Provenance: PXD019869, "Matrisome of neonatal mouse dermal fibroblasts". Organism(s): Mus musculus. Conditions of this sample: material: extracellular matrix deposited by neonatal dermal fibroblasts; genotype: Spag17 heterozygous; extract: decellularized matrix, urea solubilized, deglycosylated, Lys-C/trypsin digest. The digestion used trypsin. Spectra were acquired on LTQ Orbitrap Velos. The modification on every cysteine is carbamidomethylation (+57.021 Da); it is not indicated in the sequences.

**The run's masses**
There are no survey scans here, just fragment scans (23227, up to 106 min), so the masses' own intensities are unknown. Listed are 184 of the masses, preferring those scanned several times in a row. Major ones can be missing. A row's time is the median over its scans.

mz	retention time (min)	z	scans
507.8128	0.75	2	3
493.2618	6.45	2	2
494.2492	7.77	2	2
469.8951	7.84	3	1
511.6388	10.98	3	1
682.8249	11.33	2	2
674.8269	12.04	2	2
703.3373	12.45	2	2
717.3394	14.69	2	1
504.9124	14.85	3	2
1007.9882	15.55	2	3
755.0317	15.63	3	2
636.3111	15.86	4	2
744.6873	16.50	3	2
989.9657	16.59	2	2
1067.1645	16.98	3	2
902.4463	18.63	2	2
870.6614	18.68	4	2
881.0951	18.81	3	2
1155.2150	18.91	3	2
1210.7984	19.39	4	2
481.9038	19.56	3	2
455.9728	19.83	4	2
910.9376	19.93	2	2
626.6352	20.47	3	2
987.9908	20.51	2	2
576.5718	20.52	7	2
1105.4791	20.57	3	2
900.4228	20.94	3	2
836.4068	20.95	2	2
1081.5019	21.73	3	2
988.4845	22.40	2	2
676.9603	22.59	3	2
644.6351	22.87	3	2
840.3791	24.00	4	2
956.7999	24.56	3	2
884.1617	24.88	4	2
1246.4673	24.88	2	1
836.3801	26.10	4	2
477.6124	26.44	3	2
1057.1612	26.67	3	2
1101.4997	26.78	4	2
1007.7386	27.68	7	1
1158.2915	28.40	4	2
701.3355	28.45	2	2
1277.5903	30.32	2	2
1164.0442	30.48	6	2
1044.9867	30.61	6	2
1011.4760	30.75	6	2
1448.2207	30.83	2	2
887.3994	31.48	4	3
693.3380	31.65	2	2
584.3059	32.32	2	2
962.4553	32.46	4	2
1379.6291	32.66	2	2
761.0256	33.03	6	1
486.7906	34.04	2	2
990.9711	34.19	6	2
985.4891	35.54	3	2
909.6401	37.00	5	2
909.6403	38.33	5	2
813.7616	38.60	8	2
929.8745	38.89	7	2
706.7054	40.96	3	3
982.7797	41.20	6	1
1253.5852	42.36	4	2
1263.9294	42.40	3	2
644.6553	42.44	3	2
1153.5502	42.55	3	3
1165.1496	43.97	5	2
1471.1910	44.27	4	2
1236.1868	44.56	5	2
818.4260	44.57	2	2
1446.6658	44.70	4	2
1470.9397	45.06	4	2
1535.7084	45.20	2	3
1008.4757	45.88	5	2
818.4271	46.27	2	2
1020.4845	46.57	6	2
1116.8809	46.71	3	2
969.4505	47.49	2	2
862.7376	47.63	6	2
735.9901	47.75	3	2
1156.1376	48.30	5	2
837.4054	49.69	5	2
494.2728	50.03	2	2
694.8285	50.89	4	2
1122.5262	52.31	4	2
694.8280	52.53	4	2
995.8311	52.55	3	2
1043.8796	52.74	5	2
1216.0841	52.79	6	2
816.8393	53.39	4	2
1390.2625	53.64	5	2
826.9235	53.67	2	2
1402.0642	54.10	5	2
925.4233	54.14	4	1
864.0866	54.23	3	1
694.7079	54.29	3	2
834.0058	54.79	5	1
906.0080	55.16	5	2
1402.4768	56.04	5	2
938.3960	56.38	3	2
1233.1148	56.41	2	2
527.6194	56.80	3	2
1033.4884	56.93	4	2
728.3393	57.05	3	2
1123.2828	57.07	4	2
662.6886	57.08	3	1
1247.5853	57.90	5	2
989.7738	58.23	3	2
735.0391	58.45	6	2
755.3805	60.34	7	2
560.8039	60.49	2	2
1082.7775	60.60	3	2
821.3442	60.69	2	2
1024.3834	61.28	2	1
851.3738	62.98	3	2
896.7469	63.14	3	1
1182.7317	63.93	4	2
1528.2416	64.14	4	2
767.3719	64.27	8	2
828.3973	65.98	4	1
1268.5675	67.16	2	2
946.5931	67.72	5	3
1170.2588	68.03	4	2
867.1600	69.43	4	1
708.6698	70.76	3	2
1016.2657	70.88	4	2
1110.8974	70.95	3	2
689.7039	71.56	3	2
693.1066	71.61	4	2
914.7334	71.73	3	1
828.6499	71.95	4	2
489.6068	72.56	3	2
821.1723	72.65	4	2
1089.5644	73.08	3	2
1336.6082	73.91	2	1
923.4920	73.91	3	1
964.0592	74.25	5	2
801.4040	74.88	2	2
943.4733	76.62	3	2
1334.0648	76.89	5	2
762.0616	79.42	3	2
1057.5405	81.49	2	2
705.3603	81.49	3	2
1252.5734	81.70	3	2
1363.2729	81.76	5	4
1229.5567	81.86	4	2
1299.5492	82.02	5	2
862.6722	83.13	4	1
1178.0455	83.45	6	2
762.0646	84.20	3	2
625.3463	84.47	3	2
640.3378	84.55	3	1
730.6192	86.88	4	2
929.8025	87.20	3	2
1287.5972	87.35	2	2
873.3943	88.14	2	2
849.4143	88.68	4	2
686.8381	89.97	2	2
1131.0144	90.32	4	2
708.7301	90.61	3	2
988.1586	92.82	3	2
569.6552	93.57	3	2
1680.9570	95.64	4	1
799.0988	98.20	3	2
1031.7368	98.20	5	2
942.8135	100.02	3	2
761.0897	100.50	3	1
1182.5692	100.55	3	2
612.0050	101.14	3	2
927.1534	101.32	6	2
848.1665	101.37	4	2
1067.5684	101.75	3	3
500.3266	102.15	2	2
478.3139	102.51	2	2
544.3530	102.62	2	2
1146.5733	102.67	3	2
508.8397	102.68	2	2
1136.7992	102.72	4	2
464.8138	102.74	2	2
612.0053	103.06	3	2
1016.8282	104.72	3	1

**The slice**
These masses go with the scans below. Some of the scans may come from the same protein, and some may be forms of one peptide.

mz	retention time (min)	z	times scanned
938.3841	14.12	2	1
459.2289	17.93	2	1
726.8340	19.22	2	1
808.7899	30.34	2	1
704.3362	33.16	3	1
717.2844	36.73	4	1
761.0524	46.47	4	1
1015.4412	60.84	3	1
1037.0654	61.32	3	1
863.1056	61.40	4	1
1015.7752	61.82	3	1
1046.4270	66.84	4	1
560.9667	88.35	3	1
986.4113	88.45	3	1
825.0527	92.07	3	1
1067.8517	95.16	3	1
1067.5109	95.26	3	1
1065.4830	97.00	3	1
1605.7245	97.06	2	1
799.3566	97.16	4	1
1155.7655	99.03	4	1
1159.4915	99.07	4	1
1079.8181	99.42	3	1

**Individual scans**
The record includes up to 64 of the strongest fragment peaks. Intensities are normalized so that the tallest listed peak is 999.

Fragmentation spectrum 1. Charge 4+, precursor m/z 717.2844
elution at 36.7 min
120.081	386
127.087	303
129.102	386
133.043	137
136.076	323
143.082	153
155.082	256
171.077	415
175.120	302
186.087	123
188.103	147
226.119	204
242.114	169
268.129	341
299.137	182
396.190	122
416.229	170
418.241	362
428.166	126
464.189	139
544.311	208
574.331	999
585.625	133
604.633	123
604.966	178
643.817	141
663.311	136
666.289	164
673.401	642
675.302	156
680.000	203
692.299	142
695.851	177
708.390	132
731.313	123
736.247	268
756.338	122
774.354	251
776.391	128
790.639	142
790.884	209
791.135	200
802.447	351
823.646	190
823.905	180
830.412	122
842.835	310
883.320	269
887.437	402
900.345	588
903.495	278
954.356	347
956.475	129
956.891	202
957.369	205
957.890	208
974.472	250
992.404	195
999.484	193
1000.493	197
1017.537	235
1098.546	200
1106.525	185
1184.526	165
Putative peptide: CRCDSGFALDSEERN[Deamidated]CTDIDECR, uncertain, 40%; other, uncertain, 60%
Assigned peaks:
175.120	y1
464.189	y3
692.299	y5
842.835	y13++
900.345	y14++
956.891	y15++
992.404	y16++
736.247	b6
883.320	b7
954.356	b8
133.043	a1
120.081	imm. F

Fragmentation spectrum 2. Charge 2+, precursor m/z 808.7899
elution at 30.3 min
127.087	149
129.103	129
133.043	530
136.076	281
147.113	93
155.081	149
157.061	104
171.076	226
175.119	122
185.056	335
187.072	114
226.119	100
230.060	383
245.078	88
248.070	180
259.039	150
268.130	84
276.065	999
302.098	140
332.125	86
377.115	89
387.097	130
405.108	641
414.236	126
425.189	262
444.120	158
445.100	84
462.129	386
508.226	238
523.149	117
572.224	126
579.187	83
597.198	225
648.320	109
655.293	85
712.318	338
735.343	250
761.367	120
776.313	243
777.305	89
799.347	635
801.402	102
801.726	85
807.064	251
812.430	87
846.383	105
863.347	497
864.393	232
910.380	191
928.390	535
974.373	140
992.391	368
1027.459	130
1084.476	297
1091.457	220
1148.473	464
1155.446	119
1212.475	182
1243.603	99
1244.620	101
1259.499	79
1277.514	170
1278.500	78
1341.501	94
Putative peptide: CDEGYESGFM[Oxidation]MM[Oxidation]K, uncertain, 55%; CDEGYESGFM[Oxidation]M[Oxidation]MK, uncertain, 40%
Same sequence; the site is what is uncertain.
Assigned peaks, taking the likeliest candidate:
147.113	y1
425.189	y3
572.224	y4
776.313	y6
863.347	y7
992.391	y8
1155.446	y9
1212.475	y10
276.065	b2
405.108	b3
462.129	b4
129.103	y1-H2O
508.226	y4-CH4SO
655.293	y5-CH4SO
712.318	y6-CH4SO
799.347	y7-CH4SO
928.390	y8-CH4SO
974.373	y8-H2O
1091.457	y9-CH4SO
1148.473	y10-CH4SO
1277.514	y11-CH4SO
387.097	b3-H2O
444.120	b4-H2O
133.043	a1
248.070	a2
377.115	a3
187.072	int(EG)
245.078	int(DE)
302.098	int(DEG)
136.076	imm. Y

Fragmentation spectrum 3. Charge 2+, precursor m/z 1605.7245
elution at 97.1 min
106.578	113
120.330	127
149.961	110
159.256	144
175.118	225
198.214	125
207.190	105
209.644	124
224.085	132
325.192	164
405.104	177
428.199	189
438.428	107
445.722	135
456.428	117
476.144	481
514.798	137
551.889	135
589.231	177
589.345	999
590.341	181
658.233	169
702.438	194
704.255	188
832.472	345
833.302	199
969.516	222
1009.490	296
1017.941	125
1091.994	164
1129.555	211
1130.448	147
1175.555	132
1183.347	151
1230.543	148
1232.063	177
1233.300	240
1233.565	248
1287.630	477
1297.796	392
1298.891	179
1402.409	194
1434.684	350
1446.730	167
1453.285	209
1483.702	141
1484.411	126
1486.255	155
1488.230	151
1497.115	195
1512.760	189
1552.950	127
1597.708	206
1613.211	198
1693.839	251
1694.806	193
Putative peptide: ACEDIDECSLPNICVFGTCH[Oxidation]NLPGLFR, outside chance, 25%; ACEDIDECSLPNICVFGTCHNLP[Oxidation]GLFR, outside chance, 10%; other, favoured, 65%
Same sequence; the site is what is uncertain.
Assigned peaks, taking the likeliest candidate:
175.118	y1
589.345	y5
702.438	y6
969.516	y8
1129.555	y9
1287.630	y11
1434.684	y12
1009.490	y17++
476.144	b4
589.231	b5
704.255	b6
833.302	b7
405.104	int(CED)

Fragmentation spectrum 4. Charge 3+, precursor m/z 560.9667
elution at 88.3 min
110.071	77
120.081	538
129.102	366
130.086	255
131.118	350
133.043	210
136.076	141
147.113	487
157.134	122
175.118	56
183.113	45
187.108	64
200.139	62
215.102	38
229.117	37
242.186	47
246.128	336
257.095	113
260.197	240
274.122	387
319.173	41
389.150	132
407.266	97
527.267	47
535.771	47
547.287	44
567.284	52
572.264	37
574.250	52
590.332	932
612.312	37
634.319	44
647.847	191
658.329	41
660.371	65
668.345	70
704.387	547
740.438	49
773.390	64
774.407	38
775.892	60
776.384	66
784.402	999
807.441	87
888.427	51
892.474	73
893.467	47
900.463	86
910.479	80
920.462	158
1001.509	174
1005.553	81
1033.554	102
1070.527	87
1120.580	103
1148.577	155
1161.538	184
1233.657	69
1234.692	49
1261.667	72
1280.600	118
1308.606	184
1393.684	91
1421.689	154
Putative peptide: ICLDIRLETCFLK, secure, 99%
Assigned peaks:
147.113	y1
260.197	y2
407.266	y3
668.345	y5
910.479	y7
590.332	y9++
647.847	y10++
704.387	y11++
784.402	y12++
274.122	b2
1421.689	b11
129.102	y1-H2O
130.086	y1-NH3
242.186	y2-H2O
775.892	y12-NH3++
246.128	a2
229.117	int(LD)
389.150	int(CLD)
120.081	imm. F
133.043	imm. C(cam)

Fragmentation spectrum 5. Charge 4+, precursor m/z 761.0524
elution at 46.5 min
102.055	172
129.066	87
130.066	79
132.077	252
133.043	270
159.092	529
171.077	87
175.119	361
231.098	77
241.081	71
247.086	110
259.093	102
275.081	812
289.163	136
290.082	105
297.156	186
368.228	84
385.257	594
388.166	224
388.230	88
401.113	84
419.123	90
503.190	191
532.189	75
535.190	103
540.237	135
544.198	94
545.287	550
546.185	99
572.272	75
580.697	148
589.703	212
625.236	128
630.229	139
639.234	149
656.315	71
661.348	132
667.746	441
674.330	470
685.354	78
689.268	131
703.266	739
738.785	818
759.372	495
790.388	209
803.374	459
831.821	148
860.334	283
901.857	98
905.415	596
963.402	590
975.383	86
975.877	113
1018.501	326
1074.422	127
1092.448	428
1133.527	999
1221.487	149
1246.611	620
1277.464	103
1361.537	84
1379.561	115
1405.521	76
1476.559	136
Putative peptide: HRMDACCCSVGAAWGTEECEECPLR, secure, 99%
Assigned peaks:
175.119	y1
385.257	y3
545.287	y4
674.330	y5
803.374	y6
963.402	y7
1092.448	y8
1221.487	y9
1379.561	y11
540.237	b4
546.185	b8++
589.703	b9++
1277.464	b10
639.234	b10++
667.746	b11++
1405.521	b12
703.266	b12++
1476.559	b13
738.785	b13++
831.821	b14++
860.334	b15++
975.383	b17++
368.228	y3-NH3
656.315	y5-H2O
1361.537	y11-H2O
580.697	b9-H2O++
630.229	b10-H2O++
901.857	b16-H2O++
129.066	int(GA)
231.098	int(TE)
241.081	int(EE-H2O)
259.093	int(EE)
290.082	int(EC)
401.113	int(EEC-H2O)
419.123	int(EEC)
102.055	imm. E
133.043	imm. C(cam)
159.092	imm. W
975.877	b17++ M+1

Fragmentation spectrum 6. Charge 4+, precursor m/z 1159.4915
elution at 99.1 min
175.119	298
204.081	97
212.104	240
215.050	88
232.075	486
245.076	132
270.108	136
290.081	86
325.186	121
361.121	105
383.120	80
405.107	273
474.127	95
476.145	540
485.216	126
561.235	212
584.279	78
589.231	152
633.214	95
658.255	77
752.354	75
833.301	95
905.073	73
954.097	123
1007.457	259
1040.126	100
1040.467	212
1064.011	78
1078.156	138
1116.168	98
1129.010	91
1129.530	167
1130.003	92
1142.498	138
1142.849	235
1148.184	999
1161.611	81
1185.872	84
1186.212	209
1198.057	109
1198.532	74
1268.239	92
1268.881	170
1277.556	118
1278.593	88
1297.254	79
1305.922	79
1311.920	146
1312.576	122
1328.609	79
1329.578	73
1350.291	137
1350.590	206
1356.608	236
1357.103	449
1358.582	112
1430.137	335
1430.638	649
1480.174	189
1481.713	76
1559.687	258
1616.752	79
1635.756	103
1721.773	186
Putative peptide: ACEDIDECSLPNICVFGTCHNLP[Oxidation]GLFRCECEIGYELDR, outside chance, 25%; ACEDIDECSLPNICVFGTCH[Oxidation]NLPGLFRCECEIGYELDR, outside chance, 15%; other, uncertain, 60%
Same sequence; the site is what is uncertain.
Assigned peaks, taking the likeliest candidate:
175.119	y1
752.354	y6
1129.010	y18++
1277.556	y20++
1356.608	y22++
1430.137	y23++
1559.687	y25++
1040.126	y25+++
1721.773	y28++
1148.184	y28+++
1185.872	y29+++
1268.239	y31+++
232.075	b2
361.121	b3
476.145	b4
589.231	b5
833.301	b7
204.081	a2
561.235	a5
325.186	int(LPN)
405.107	int(CED)
485.216	int(PNIC)
1040.467	y25+++ M+1
1186.212	y29+++ M+1
1357.103	y22++ M+1
1430.638	y23++ M+1

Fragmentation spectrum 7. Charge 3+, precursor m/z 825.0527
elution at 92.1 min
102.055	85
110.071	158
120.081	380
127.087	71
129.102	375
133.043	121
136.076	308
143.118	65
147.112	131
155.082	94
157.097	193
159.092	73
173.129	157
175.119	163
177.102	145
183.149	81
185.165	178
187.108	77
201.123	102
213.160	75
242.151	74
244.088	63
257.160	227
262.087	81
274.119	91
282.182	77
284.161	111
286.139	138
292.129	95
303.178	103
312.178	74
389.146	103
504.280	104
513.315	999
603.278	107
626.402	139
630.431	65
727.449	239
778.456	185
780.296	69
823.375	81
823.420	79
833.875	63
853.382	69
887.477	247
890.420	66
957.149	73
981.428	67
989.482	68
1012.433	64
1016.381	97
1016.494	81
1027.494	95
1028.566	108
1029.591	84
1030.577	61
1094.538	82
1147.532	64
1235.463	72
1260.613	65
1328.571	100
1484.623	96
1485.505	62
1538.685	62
Putative peptide: [Carbamyl]-LETCFLKYDDEECTLPIAGR, probable, 85%; other, outside chance, 15%
Assigned peaks:
175.119	y1
303.178	y3
513.315	y5
257.160	y5++
626.402	y6
727.449	y7
887.477	y8
1260.613	y11
1538.685	y13
833.875	y14++
890.420	y15++
157.097	b1
286.139	b2
1328.571	b10
129.102	a1
242.151	int(IAG)
262.087	int(TC)
282.182	int(PIA)
102.055	imm. E
120.081	imm. F
133.043	imm. C(cam)
136.076	imm. Y

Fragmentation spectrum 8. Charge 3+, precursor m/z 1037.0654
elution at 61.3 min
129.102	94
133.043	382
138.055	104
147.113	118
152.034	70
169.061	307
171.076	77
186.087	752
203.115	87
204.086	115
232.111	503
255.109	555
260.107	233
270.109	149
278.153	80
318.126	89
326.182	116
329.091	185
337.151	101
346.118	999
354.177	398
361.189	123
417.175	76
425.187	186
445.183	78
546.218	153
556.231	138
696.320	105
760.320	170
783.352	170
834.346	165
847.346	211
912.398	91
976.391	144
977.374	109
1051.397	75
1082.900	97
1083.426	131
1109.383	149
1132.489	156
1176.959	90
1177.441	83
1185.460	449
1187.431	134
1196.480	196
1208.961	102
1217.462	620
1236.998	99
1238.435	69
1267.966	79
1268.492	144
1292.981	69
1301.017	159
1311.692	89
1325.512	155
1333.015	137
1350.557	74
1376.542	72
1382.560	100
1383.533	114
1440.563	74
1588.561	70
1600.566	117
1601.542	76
Putative peptide: unassigned

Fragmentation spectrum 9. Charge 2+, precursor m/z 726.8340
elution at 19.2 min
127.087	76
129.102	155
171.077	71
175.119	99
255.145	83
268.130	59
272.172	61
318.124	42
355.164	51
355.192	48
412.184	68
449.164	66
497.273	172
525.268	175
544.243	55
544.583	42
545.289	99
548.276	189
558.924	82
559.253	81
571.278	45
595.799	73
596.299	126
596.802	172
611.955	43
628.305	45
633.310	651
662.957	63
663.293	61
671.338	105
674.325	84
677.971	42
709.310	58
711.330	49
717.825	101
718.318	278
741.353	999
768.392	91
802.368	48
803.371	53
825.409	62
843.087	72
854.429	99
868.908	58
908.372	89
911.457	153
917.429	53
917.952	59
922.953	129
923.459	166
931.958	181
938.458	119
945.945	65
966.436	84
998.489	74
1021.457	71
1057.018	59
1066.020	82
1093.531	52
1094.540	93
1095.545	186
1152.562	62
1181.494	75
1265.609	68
Putative peptide: NSREYEELCPR, secure, 99%
Assigned peaks:
175.119	y1
272.172	y2
545.289	y4
674.325	y5
803.371	y6
966.436	y7
908.372	b7
1021.457	b8
1181.494	b9
255.145	y2-NH3
717.825	parent-H2O++
718.318	parent-NH3++

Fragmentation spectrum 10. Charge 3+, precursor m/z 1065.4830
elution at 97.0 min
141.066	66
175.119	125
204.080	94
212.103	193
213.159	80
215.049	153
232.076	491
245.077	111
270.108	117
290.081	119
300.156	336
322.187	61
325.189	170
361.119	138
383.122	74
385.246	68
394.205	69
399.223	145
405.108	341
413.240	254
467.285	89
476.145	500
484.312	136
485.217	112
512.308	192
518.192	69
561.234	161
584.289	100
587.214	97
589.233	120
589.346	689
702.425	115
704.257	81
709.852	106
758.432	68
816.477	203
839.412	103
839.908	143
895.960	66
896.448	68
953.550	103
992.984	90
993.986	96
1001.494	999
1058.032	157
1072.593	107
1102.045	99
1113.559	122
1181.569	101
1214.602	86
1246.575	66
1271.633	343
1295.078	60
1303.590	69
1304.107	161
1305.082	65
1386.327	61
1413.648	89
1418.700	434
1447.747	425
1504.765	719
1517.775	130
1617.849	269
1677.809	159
Putative peptide: ACEDIDECSLPNICVFGTCHNLPGLFR, secure, 99%
Assigned peaks:
175.119	y1
322.187	y2
589.346	y5
702.425	y6
816.477	y7
953.550	y8
1113.559	y9
1214.602	y10
1271.633	y11
1418.700	y12
709.852	y12++
1517.775	y13
1677.809	y14
839.412	y14++
895.960	y15++
1001.494	y17++
1058.032	y18++
1181.569	y20++
1303.590	y22++
232.076	b2
361.119	b3
476.145	b4
589.233	b5
704.257	b6
992.984	y17-NH3++
1295.078	y22-NH3++
204.080	a2
561.234	a5
212.103	int(PN)
245.077	int(ED)
290.081	int(CE)
325.189	int(LPN)
405.108	int(CED)
485.217	int(PNIC)
518.192	int(CEDI)
584.289	int(PNICV)
839.908	y14++ M+1
Probable co-eluting peptide: LGELVLGPYDNTVVLEELR, 2+, precursor 1065.07. Ions: b3 300.156, b4 413.240, b5 512.308, y12 1447.747, y13 1504.765, y14 1617.849

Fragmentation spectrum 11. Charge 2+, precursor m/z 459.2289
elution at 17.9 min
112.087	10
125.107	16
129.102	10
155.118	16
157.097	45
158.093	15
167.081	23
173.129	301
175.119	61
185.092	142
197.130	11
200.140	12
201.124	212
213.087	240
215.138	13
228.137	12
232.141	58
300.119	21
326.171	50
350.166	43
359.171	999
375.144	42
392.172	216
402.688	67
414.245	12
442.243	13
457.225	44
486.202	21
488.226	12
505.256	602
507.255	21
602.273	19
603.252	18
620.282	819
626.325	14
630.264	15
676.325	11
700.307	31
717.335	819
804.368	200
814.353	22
Putative peptide: ISPDLCGR, secure, 99%
Assigned peaks:
175.119	y1
232.141	y2
392.172	y3
505.256	y4
620.282	y5
717.335	y6
359.171	y6++
804.368	y7
402.688	y7++
201.124	b2
158.093	y1-NH3
375.144	y3-NH3
488.226	y4-NH3
602.273	y5-H2O
603.252	y5-NH3
700.307	y6-NH3
350.166	y6-H2O++
173.129	a2
157.097	int(SP-CO)
167.081	int(SP-H2O)
185.092	int(SP)
213.087	int(PD)
300.119	int(SPD)
326.171	int(PDL)
486.202	int(PDLC)
112.087	imm. R-NH3

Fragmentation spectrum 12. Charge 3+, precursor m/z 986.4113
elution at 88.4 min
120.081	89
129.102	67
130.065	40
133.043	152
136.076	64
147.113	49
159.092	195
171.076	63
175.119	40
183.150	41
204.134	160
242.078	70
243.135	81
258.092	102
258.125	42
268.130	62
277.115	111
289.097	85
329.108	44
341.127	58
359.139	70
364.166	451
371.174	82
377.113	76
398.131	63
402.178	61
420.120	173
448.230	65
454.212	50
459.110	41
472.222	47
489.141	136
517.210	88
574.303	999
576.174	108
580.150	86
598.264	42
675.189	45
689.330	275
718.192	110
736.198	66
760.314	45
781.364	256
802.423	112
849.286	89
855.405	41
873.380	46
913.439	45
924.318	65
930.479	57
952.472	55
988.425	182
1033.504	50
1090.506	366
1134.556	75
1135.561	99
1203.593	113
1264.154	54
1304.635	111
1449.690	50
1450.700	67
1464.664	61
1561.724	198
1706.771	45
Putative peptide: [Carbamyl]-SECCSSLGAAWGSPCTICQLDPICGK, probable, 85%; other, outside chance, 15%
Assigned peaks:
147.113	y1
204.134	y2
364.166	y3
574.303	y5
689.330	y6
930.479	y8
1090.506	y9
1203.593	y10
1304.635	y11
1464.664	y12
1561.724	y13
781.364	y13++
420.120	b3
580.150	b4
924.318	b8
129.102	y1-H2O
913.439	y8-NH3
242.078	b2-H2O
736.198	b6-H2O
849.286	b7-H2O
258.092	int(PC)
258.125	int(AW)
289.097	int(CQ)
341.127	int(PCT-H2O)
359.139	int(PCT)
371.174	int(PIC)
402.178	int(AWGS)
472.222	int(PCTI)
517.210	int(CQLD)
760.314	int(PCTICQ)
133.043	imm. C(cam)
159.092	imm. W

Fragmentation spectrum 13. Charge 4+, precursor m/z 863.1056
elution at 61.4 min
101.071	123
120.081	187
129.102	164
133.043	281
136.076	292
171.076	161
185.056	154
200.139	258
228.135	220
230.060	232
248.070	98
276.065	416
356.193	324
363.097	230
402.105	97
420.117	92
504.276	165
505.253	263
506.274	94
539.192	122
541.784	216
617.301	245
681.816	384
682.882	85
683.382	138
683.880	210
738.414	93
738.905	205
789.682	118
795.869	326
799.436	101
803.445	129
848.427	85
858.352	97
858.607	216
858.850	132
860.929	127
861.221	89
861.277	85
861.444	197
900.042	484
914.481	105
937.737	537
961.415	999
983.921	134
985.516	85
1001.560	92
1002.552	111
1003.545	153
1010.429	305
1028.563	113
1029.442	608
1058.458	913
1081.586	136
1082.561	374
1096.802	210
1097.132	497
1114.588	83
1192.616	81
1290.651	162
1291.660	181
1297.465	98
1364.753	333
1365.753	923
Putative peptide: CDSGFALDSEERN[Deamidated]CTDIDECRISPDLCGR selected as M+1, favoured, 75%; CDSGFALDSEERNCTDIDECRISPDLCGR selected as M+2, outside chance, 15%
Either deamidation, or the instrument picked a heavier isotope.
Assigned peaks, taking the likeliest candidate:
505.253	y4
617.301	y10++
681.816	y11++
795.869	y13++
983.921	y16++
789.682	y19+++
900.042	y22+++
937.737	y23+++
961.415	y24+++
1010.429	y25+++
1029.442	y26+++
1058.458	y27+++
1096.802	y28+++
276.065	b2
363.097	b3
420.117	b4
402.105	b4-H2O
133.043	a1
248.070	a2
858.352	parent-H2O++++
858.607	parent-NH3++++
120.081	imm. F
1097.132	y28+++ M+1

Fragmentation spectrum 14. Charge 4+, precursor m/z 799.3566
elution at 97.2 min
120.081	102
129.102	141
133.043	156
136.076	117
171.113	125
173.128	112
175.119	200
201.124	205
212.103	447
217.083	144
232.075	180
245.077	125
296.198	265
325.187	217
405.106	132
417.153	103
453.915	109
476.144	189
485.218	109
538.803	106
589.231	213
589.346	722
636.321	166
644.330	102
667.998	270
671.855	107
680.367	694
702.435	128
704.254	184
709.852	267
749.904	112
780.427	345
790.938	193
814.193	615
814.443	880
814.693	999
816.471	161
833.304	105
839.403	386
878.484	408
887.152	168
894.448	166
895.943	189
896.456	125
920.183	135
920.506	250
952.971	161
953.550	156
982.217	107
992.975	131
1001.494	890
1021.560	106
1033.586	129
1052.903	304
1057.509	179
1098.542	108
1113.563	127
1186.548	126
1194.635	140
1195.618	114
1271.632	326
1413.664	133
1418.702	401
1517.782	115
The same neutral mass as scan 10, at another charge and at about the same time. Shared peaks include that scan's y9, y11, y12, y12++, y13, y14++, y15++ and y17++.
Putative peptide: ACEDIDECSLPNICVFGTCHNLPGLFR, secure, 99%
Assigned peaks:
175.119	y1
589.346	y5
702.435	y6
816.471	y7
1113.563	y9
1271.632	y11
636.321	y11++
1418.702	y12
709.852	y12++
1517.782	y13
839.403	y14++
895.943	y15++
952.971	y16++
1001.494	y17++
667.998	y17+++
232.075	b2
476.144	b4
589.231	b5
704.254	b6
833.304	b7
992.975	y17-NH3++
325.187	int(LPN)
405.106	int(CED)
485.218	int(PNIC)
120.081	imm. F
133.043	imm. C(cam)

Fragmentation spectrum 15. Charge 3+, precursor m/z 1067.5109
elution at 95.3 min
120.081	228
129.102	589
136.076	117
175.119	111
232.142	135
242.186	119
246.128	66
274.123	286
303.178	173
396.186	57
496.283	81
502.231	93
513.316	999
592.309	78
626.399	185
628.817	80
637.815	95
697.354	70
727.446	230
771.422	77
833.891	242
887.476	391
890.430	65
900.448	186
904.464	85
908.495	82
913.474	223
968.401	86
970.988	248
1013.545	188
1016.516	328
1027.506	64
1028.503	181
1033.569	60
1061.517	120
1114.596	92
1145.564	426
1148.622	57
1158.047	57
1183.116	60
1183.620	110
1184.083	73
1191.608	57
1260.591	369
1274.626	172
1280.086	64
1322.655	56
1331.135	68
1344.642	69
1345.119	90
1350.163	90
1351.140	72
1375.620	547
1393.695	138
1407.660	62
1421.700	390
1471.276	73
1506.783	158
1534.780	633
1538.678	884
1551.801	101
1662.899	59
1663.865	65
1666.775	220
Compared with scan 4, this peptide measures about 1519.63 Da heavier. The peaks in common include scan 4's b2 and b11. Shifted by that mass, divided by the ion's charge: that scan's y1 to 1666.775 (y14 here), y9++ to 1350.163 (y22++ here), y10++ to 1407.660 (y23++ here).
Putative peptide: ICLDIRLETCFLKYDDEECTLPIAGR, probable, 90%
Assigned peaks:
175.119	y1
232.142	y2
303.178	y3
513.316	y5
626.399	y6
727.446	y7
887.476	y8
1016.516	y9
1145.564	y10
1260.591	y11
1375.620	y12
1538.678	y13
1666.775	y14
833.891	y14++
890.430	y15++
1350.163	y22++
1407.660	y23++
274.123	b2
502.231	b4
771.422	b6
1013.545	b8
1114.596	b9
1274.626	b10
637.815	b10++
1421.700	b11
1534.780	b12
913.474	b14++
970.988	b15++
1028.503	b16++
496.283	y5-NH3
628.817	b10-H2O++
904.464	b14-H2O++
246.128	a2
1393.695	a11
1506.783	a12
1061.517	parent-H2O+++
242.186	int(LK)
120.081	imm. F
136.076	imm. Y

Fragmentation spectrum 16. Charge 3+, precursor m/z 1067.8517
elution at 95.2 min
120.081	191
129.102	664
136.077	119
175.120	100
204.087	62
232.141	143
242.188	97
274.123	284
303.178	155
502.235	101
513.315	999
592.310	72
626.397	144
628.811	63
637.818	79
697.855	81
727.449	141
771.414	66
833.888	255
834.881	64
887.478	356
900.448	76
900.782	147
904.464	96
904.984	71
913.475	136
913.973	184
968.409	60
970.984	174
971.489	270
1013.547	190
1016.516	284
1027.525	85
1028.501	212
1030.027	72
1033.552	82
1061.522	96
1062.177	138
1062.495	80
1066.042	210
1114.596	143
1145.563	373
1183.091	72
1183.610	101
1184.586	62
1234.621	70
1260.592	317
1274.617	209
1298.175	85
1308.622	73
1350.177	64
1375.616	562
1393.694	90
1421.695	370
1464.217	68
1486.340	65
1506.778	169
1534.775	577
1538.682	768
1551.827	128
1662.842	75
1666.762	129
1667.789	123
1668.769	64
Putative peptide: ICLDIRLETCFLKYDDEECTLPIAGR selected as M+1, secure, 99%
Assigned peaks:
175.120	y1
232.141	y2
303.178	y3
513.315	y5
626.397	y6
727.449	y7
887.478	y8
1016.516	y9
1145.563	y10
1260.592	y11
1375.616	y12
1538.682	y13
1666.762	y14
833.888	y14++
1350.177	y22++
1464.217	y24++
274.123	b2
502.235	b4
771.414	b6
1013.547	b8
1114.596	b9
1274.617	b10
637.818	b10++
1421.695	b11
1534.775	b12
913.475	b14++
970.984	b15++
1028.501	b16++
628.811	b10-H2O++
904.464	b14-H2O++
1393.694	a11
1506.778	a12
1061.522	parent-H2O+++
242.188	int(LK)
120.081	imm. F
136.077	imm. Y
913.973	b14++ M+1
971.489	b15++ M+1

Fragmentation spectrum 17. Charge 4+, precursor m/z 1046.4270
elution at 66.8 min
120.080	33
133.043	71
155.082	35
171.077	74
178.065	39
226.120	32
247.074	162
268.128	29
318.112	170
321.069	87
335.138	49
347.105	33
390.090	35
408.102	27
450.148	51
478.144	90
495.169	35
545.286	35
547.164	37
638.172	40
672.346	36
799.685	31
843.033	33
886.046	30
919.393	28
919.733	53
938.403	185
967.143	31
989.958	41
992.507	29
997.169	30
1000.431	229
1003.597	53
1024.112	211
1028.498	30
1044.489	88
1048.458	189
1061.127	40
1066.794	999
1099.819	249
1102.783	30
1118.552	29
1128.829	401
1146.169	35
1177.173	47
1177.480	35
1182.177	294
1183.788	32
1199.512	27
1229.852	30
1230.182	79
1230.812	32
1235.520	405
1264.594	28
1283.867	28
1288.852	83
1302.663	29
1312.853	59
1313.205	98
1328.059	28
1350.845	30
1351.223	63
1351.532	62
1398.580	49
Putative peptide: MDACCCSVGAAWGTEECEECPLRNSREYEELCPR selected as M+1, probable, 90%
Assigned peaks:
545.286	y4
989.958	y15++
799.685	y18+++
1328.059	y20++
919.393	y21+++
938.403	y22+++
1000.431	y23+++
1024.112	y24+++
1066.794	y26+++
1099.819	y27+++
1128.829	y28+++
1182.177	y29+++
1235.520	y30+++
1288.852	y31+++
247.074	b2
318.112	b3
478.144	b4
638.172	b5
1398.580	y22-NH3++
450.148	a4
321.069	int(CC)
347.105	int(DAC)
390.090	int(CCS-H2O)
408.102	int(CCS)
133.043	imm. C(cam)
919.733	y21+++ M+1

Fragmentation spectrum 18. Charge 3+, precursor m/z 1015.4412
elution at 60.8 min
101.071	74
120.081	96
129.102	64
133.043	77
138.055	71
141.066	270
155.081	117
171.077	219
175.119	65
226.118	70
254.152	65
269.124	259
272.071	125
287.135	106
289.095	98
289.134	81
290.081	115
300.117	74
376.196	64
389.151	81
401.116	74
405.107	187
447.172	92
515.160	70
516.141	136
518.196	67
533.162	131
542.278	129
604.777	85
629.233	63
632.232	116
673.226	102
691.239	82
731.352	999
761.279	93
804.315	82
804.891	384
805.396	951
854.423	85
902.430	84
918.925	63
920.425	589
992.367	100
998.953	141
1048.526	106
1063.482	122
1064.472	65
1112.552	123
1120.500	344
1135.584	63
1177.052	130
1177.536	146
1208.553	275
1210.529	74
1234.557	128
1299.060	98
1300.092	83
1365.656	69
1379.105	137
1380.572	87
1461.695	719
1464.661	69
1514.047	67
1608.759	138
Putative peptide: GTQCEDINECEVFPGVCKN[Deamidated]GLCVNSR selected as M+1, probable, 90%
Assigned peaks:
175.119	y1
376.196	y3
805.396	y7
920.425	y8
1048.526	y9
1208.553	y10
604.777	y10++
1461.695	y13
731.352	y13++
1608.759	y14
804.891	y14++
854.423	y15++
918.925	y16++
998.953	y17++
1063.482	y18++
1120.500	y19++
1177.052	y20++
1234.557	y21++
1299.060	y22++
1379.105	y23++
287.135	b3
447.172	b4
691.239	b6
804.315	b7
902.430	y8-H2O
141.066	b2-H2O
269.124	b3-H2O
673.226	b6-H2O
155.081	int(PG)
254.152	int(PGV)
272.071	int(CE-H2O)
289.095	int(QC)
289.134	int(CK)
290.081	int(CE)
389.151	int(CEV)
405.107	int(CED)
518.196	int(CEDI)
542.278	int(PGVCK)
101.071	imm. Q
120.081	imm. F
133.043	imm. C(cam)

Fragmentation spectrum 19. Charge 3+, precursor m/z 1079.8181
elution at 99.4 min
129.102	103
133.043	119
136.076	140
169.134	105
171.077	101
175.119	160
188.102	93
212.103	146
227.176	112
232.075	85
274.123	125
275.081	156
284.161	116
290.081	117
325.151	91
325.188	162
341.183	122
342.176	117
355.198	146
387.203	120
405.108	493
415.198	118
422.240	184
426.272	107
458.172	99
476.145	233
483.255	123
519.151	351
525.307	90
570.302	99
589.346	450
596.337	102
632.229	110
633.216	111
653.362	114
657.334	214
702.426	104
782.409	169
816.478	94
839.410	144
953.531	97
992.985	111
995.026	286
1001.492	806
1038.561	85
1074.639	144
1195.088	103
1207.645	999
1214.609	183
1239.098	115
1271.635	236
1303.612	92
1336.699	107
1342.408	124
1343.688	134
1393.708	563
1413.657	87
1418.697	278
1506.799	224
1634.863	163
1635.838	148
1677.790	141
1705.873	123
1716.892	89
Compared with scan 10, this peptide measures about 43.01 Da heavier. The peaks in common include that scan's y8, y10, y11, y12, y14, y14++, y17++ and y22++. Moved by the same mass: that scan's b2 to 275.081, b4 to 519.151, b5 to 632.229.
Putative peptide: [Carbamyl]-ACEDIDECSLPNICVFGTCHNLPGLFR, probable, 85%; other, outside chance, 15%
Assigned peaks:
175.119	y1
589.346	y5
702.426	y6
816.478	y7
953.531	y8
1214.609	y10
1271.635	y11
1418.697	y12
1677.790	y14
839.410	y14++
1001.492	y17++
1303.612	y22++
275.081	b2
519.151	b4
632.229	b5
992.985	y17-NH3++
325.188	int(LPN)
405.108	int(CED)
133.043	imm. C(cam)

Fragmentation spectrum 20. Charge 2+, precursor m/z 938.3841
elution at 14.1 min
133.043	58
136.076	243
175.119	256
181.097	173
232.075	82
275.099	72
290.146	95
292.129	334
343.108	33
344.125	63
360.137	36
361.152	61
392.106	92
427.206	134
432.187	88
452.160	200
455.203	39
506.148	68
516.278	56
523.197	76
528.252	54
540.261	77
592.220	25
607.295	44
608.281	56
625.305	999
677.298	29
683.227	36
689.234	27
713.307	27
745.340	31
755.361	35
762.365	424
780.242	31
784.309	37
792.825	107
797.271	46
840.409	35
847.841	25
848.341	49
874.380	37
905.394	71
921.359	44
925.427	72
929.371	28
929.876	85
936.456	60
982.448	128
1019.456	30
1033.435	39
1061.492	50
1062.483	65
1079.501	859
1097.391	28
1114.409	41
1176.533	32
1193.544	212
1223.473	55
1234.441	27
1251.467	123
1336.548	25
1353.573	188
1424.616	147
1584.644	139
Putative peptide: YQCACNPGYHPTHDR, secure, 99%
Assigned peaks:
175.119	y1
290.146	y2
427.206	y3
528.252	y4
625.305	y5
762.365	y6
925.427	y7
982.448	y8
1079.501	y9
1193.544	y10
1353.573	y11
677.298	y11++
1424.616	y12
1584.644	y13
792.825	y13++
292.129	b2
452.160	b3
523.197	b4
683.227	b5
797.271	b6
1114.409	b9
1251.467	b10
607.295	y5-H2O
608.281	y5-NH3
745.340	y6-NH3
1061.492	y9-H2O
1062.483	y9-NH3
1336.548	y11-NH3
784.309	y13-NH3++
848.341	y14-NH3++
780.242	b6-NH3
1097.391	b9-NH3
1234.441	b10-NH3
1223.473	a10
929.876	parent-NH3++
232.075	int(CA)
392.106	int(CAC)
432.187	int(NPGY)
455.203	int(PGYH)
506.148	int(CACN)
133.043	imm. C(cam)
136.076	imm. Y

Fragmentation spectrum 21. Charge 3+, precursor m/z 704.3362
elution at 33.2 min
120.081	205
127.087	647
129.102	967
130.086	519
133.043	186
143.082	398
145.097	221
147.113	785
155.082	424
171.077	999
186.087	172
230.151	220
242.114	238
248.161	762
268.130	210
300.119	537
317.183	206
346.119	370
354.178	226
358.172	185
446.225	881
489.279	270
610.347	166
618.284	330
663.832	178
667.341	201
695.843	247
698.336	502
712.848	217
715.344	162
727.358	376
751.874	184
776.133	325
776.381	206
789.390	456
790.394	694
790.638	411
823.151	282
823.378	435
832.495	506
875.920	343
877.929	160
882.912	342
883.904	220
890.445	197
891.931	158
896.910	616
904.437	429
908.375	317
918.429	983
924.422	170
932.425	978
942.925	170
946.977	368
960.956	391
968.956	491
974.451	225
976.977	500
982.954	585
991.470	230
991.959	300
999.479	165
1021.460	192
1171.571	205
Putative peptide: NSREYEELCPRGPGFATK, probable, 90%
Assigned peaks:
147.113	y1
248.161	y2
908.375	b7
1021.460	b8
823.378	b14++
896.910	b15++
932.425	b16++
982.954	b17++
129.102	y1-H2O
130.086	y1-NH3
230.151	y2-H2O
698.336	parent-H2O+++
120.081	imm. F
133.043	imm. C(cam)

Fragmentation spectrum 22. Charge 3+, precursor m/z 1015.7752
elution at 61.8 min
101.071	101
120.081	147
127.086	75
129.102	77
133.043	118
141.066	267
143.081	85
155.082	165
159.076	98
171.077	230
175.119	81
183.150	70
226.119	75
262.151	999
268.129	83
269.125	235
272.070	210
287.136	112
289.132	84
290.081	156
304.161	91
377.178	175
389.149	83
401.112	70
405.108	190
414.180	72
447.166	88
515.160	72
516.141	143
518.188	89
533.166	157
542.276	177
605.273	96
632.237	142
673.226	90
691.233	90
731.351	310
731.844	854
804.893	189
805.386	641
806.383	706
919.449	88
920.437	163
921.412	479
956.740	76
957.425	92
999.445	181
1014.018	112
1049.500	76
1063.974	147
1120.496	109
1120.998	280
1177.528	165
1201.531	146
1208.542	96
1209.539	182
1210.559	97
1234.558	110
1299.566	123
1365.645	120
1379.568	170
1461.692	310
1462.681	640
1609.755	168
Putative peptide: GTQCEDINECEVFPGVCKNGLCVN[Deamidated]SR selected as M+2, probable, 90%
Assigned peaks:
175.119	y1
262.151	y2
377.178	y3
806.383	y7
920.437	y8
1208.542	y10
1461.692	y13
731.351	y13++
804.893	y14++
1120.496	y19++
1234.558	y21++
159.076	b2
287.136	b3
447.166	b4
691.233	b6
141.066	b2-H2O
269.125	b3-H2O
673.226	b6-H2O
389.149	int(CEV)
405.108	int(CED)
414.180	int(PGVC)
518.188	int(CEDI)
533.166	int(QCED)
542.276	int(PGVCK)
101.071	imm. Q
120.081	imm. F
133.043	imm. C(cam)
1120.998	y19++ M+1
1209.539	y10 M+1

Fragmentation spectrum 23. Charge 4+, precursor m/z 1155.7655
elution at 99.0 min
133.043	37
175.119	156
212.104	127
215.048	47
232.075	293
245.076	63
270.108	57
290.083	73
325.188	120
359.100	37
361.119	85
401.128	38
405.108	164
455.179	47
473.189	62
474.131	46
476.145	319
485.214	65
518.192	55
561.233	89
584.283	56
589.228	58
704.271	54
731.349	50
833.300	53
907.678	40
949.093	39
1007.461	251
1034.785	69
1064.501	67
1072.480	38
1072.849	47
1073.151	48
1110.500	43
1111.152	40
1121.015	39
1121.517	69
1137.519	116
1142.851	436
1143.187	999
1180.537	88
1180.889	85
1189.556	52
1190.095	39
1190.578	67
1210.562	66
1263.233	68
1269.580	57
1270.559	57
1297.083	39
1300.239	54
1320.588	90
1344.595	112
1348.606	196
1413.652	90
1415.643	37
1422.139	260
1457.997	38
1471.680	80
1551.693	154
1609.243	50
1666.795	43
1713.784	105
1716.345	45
Putative peptide: ACEDIDECSLPNICVFGTCHNLPGLFRCECEIGYELDR selected as M+1, probable, 90%
Assigned peaks:
175.119	y1
1007.461	y16++
1121.015	y18++
1189.556	y19++
1269.580	y20++
1348.606	y22++
1422.139	y23++
1471.680	y24++
1551.693	y25++
1034.785	y25+++
1072.480	y26+++
1110.500	y27+++
1713.784	y28++
1142.851	y28+++
1180.537	y29+++
232.075	b2
361.119	b3
476.145	b4
589.228	b5
833.300	b7
561.233	a5
212.104	int(PN)
245.076	int(ED)
325.188	int(LPN)
405.108	int(CED)
473.189	int(EDID)
485.214	int(PNIC)
518.192	int(CEDI)
584.283	int(PNICV)
133.043	imm. C(cam)
1121.517	y18++ M+1
1143.187	y28+++ M+1

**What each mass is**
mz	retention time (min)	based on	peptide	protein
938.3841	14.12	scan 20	YQCACNPGYHPTHDR	Fbn1
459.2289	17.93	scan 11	ISPDLCGR	Fbn1
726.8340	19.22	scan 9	NSREYEELCPR	Fbn1
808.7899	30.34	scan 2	CDEGYESGFM[Oxidation]MM[Oxidation]K (site uncertain)	Fbn1
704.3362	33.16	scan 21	NSREYEELCPRGPGFATK	Fbn1
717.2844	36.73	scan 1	CRCDSGFALDSEERN[Deamidated]CTDIDECR (only a guess)	Fbn1, if the peptide is right
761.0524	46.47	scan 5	HRMDACCCSVGAAWGTEECEECPLR	Fbn1
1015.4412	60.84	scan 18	GTQCEDINECEVFPGVCKN[Deamidated]GLCVNSR selected as M+1	Fbn1
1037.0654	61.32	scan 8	unassigned	-
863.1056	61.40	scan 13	CDSGFALDSEERN[Deamidated]CTDIDECRISPDLCGR selected as M+1 (uncertain)	Fbn1
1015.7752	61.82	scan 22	GTQCEDINECEVFPGVCKNGLCVN[Deamidated]SR selected as M+2	Fbn1
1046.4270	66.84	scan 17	MDACCCSVGAAWGTEECEECPLRNSREYEELCPR selected as M+1	Fbn1
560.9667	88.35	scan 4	ICLDIRLETCFLK	Fbn1
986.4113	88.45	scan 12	[Carbamyl]-SECCSSLGAAWGSPCTICQLDPICGK	Fbn1
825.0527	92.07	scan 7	[Carbamyl]-LETCFLKYDDEECTLPIAGR	Fbn1
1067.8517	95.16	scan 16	ICLDIRLETCFLKYDDEECTLPIAGR selected as M+1	Fbn1
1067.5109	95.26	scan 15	ICLDIRLETCFLKYDDEECTLPIAGR	Fbn1
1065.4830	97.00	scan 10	ACEDIDECSLPNICVFGTCHNLPGLFR	Fbn1
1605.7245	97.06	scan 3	ACEDIDECSLPNICVFGTCH[Oxidation]NLPGLFR (only a guess)	Fbn1, if the peptide is right
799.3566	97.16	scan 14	ACEDIDECSLPNICVFGTCHNLPGLFR	Fbn1
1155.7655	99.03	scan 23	ACEDIDECSLPNICVFGTCHNLPGLFRCECEIGYELDR selected as M+1	Fbn1
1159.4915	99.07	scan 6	ACEDIDECSLPNICVFGTCHNLP[Oxidation]GLFRCECEIGYELDR (only a guess)	Fbn1, if the peptide is right
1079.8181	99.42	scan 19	[Carbamyl]-ACEDIDECSLPNICVFGTCHNLPGLFR	Fbn1

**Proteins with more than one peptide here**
- Scans 2, 4, 5, 7, 9, 10, 11, 12, 13, 14, 15, 16, 17, 18, 19, 20, 21, 22 and 23: 15 peptides of Fibrillin-1 (Fbn1, Q61554). These scans cover residues 875-900, 907-932, 951-1019, 1057-1085, 1099-1111, 1180-1194 and 1445-1482 of its 2873 residues. Scans 1, 3 and 6 may belong here too.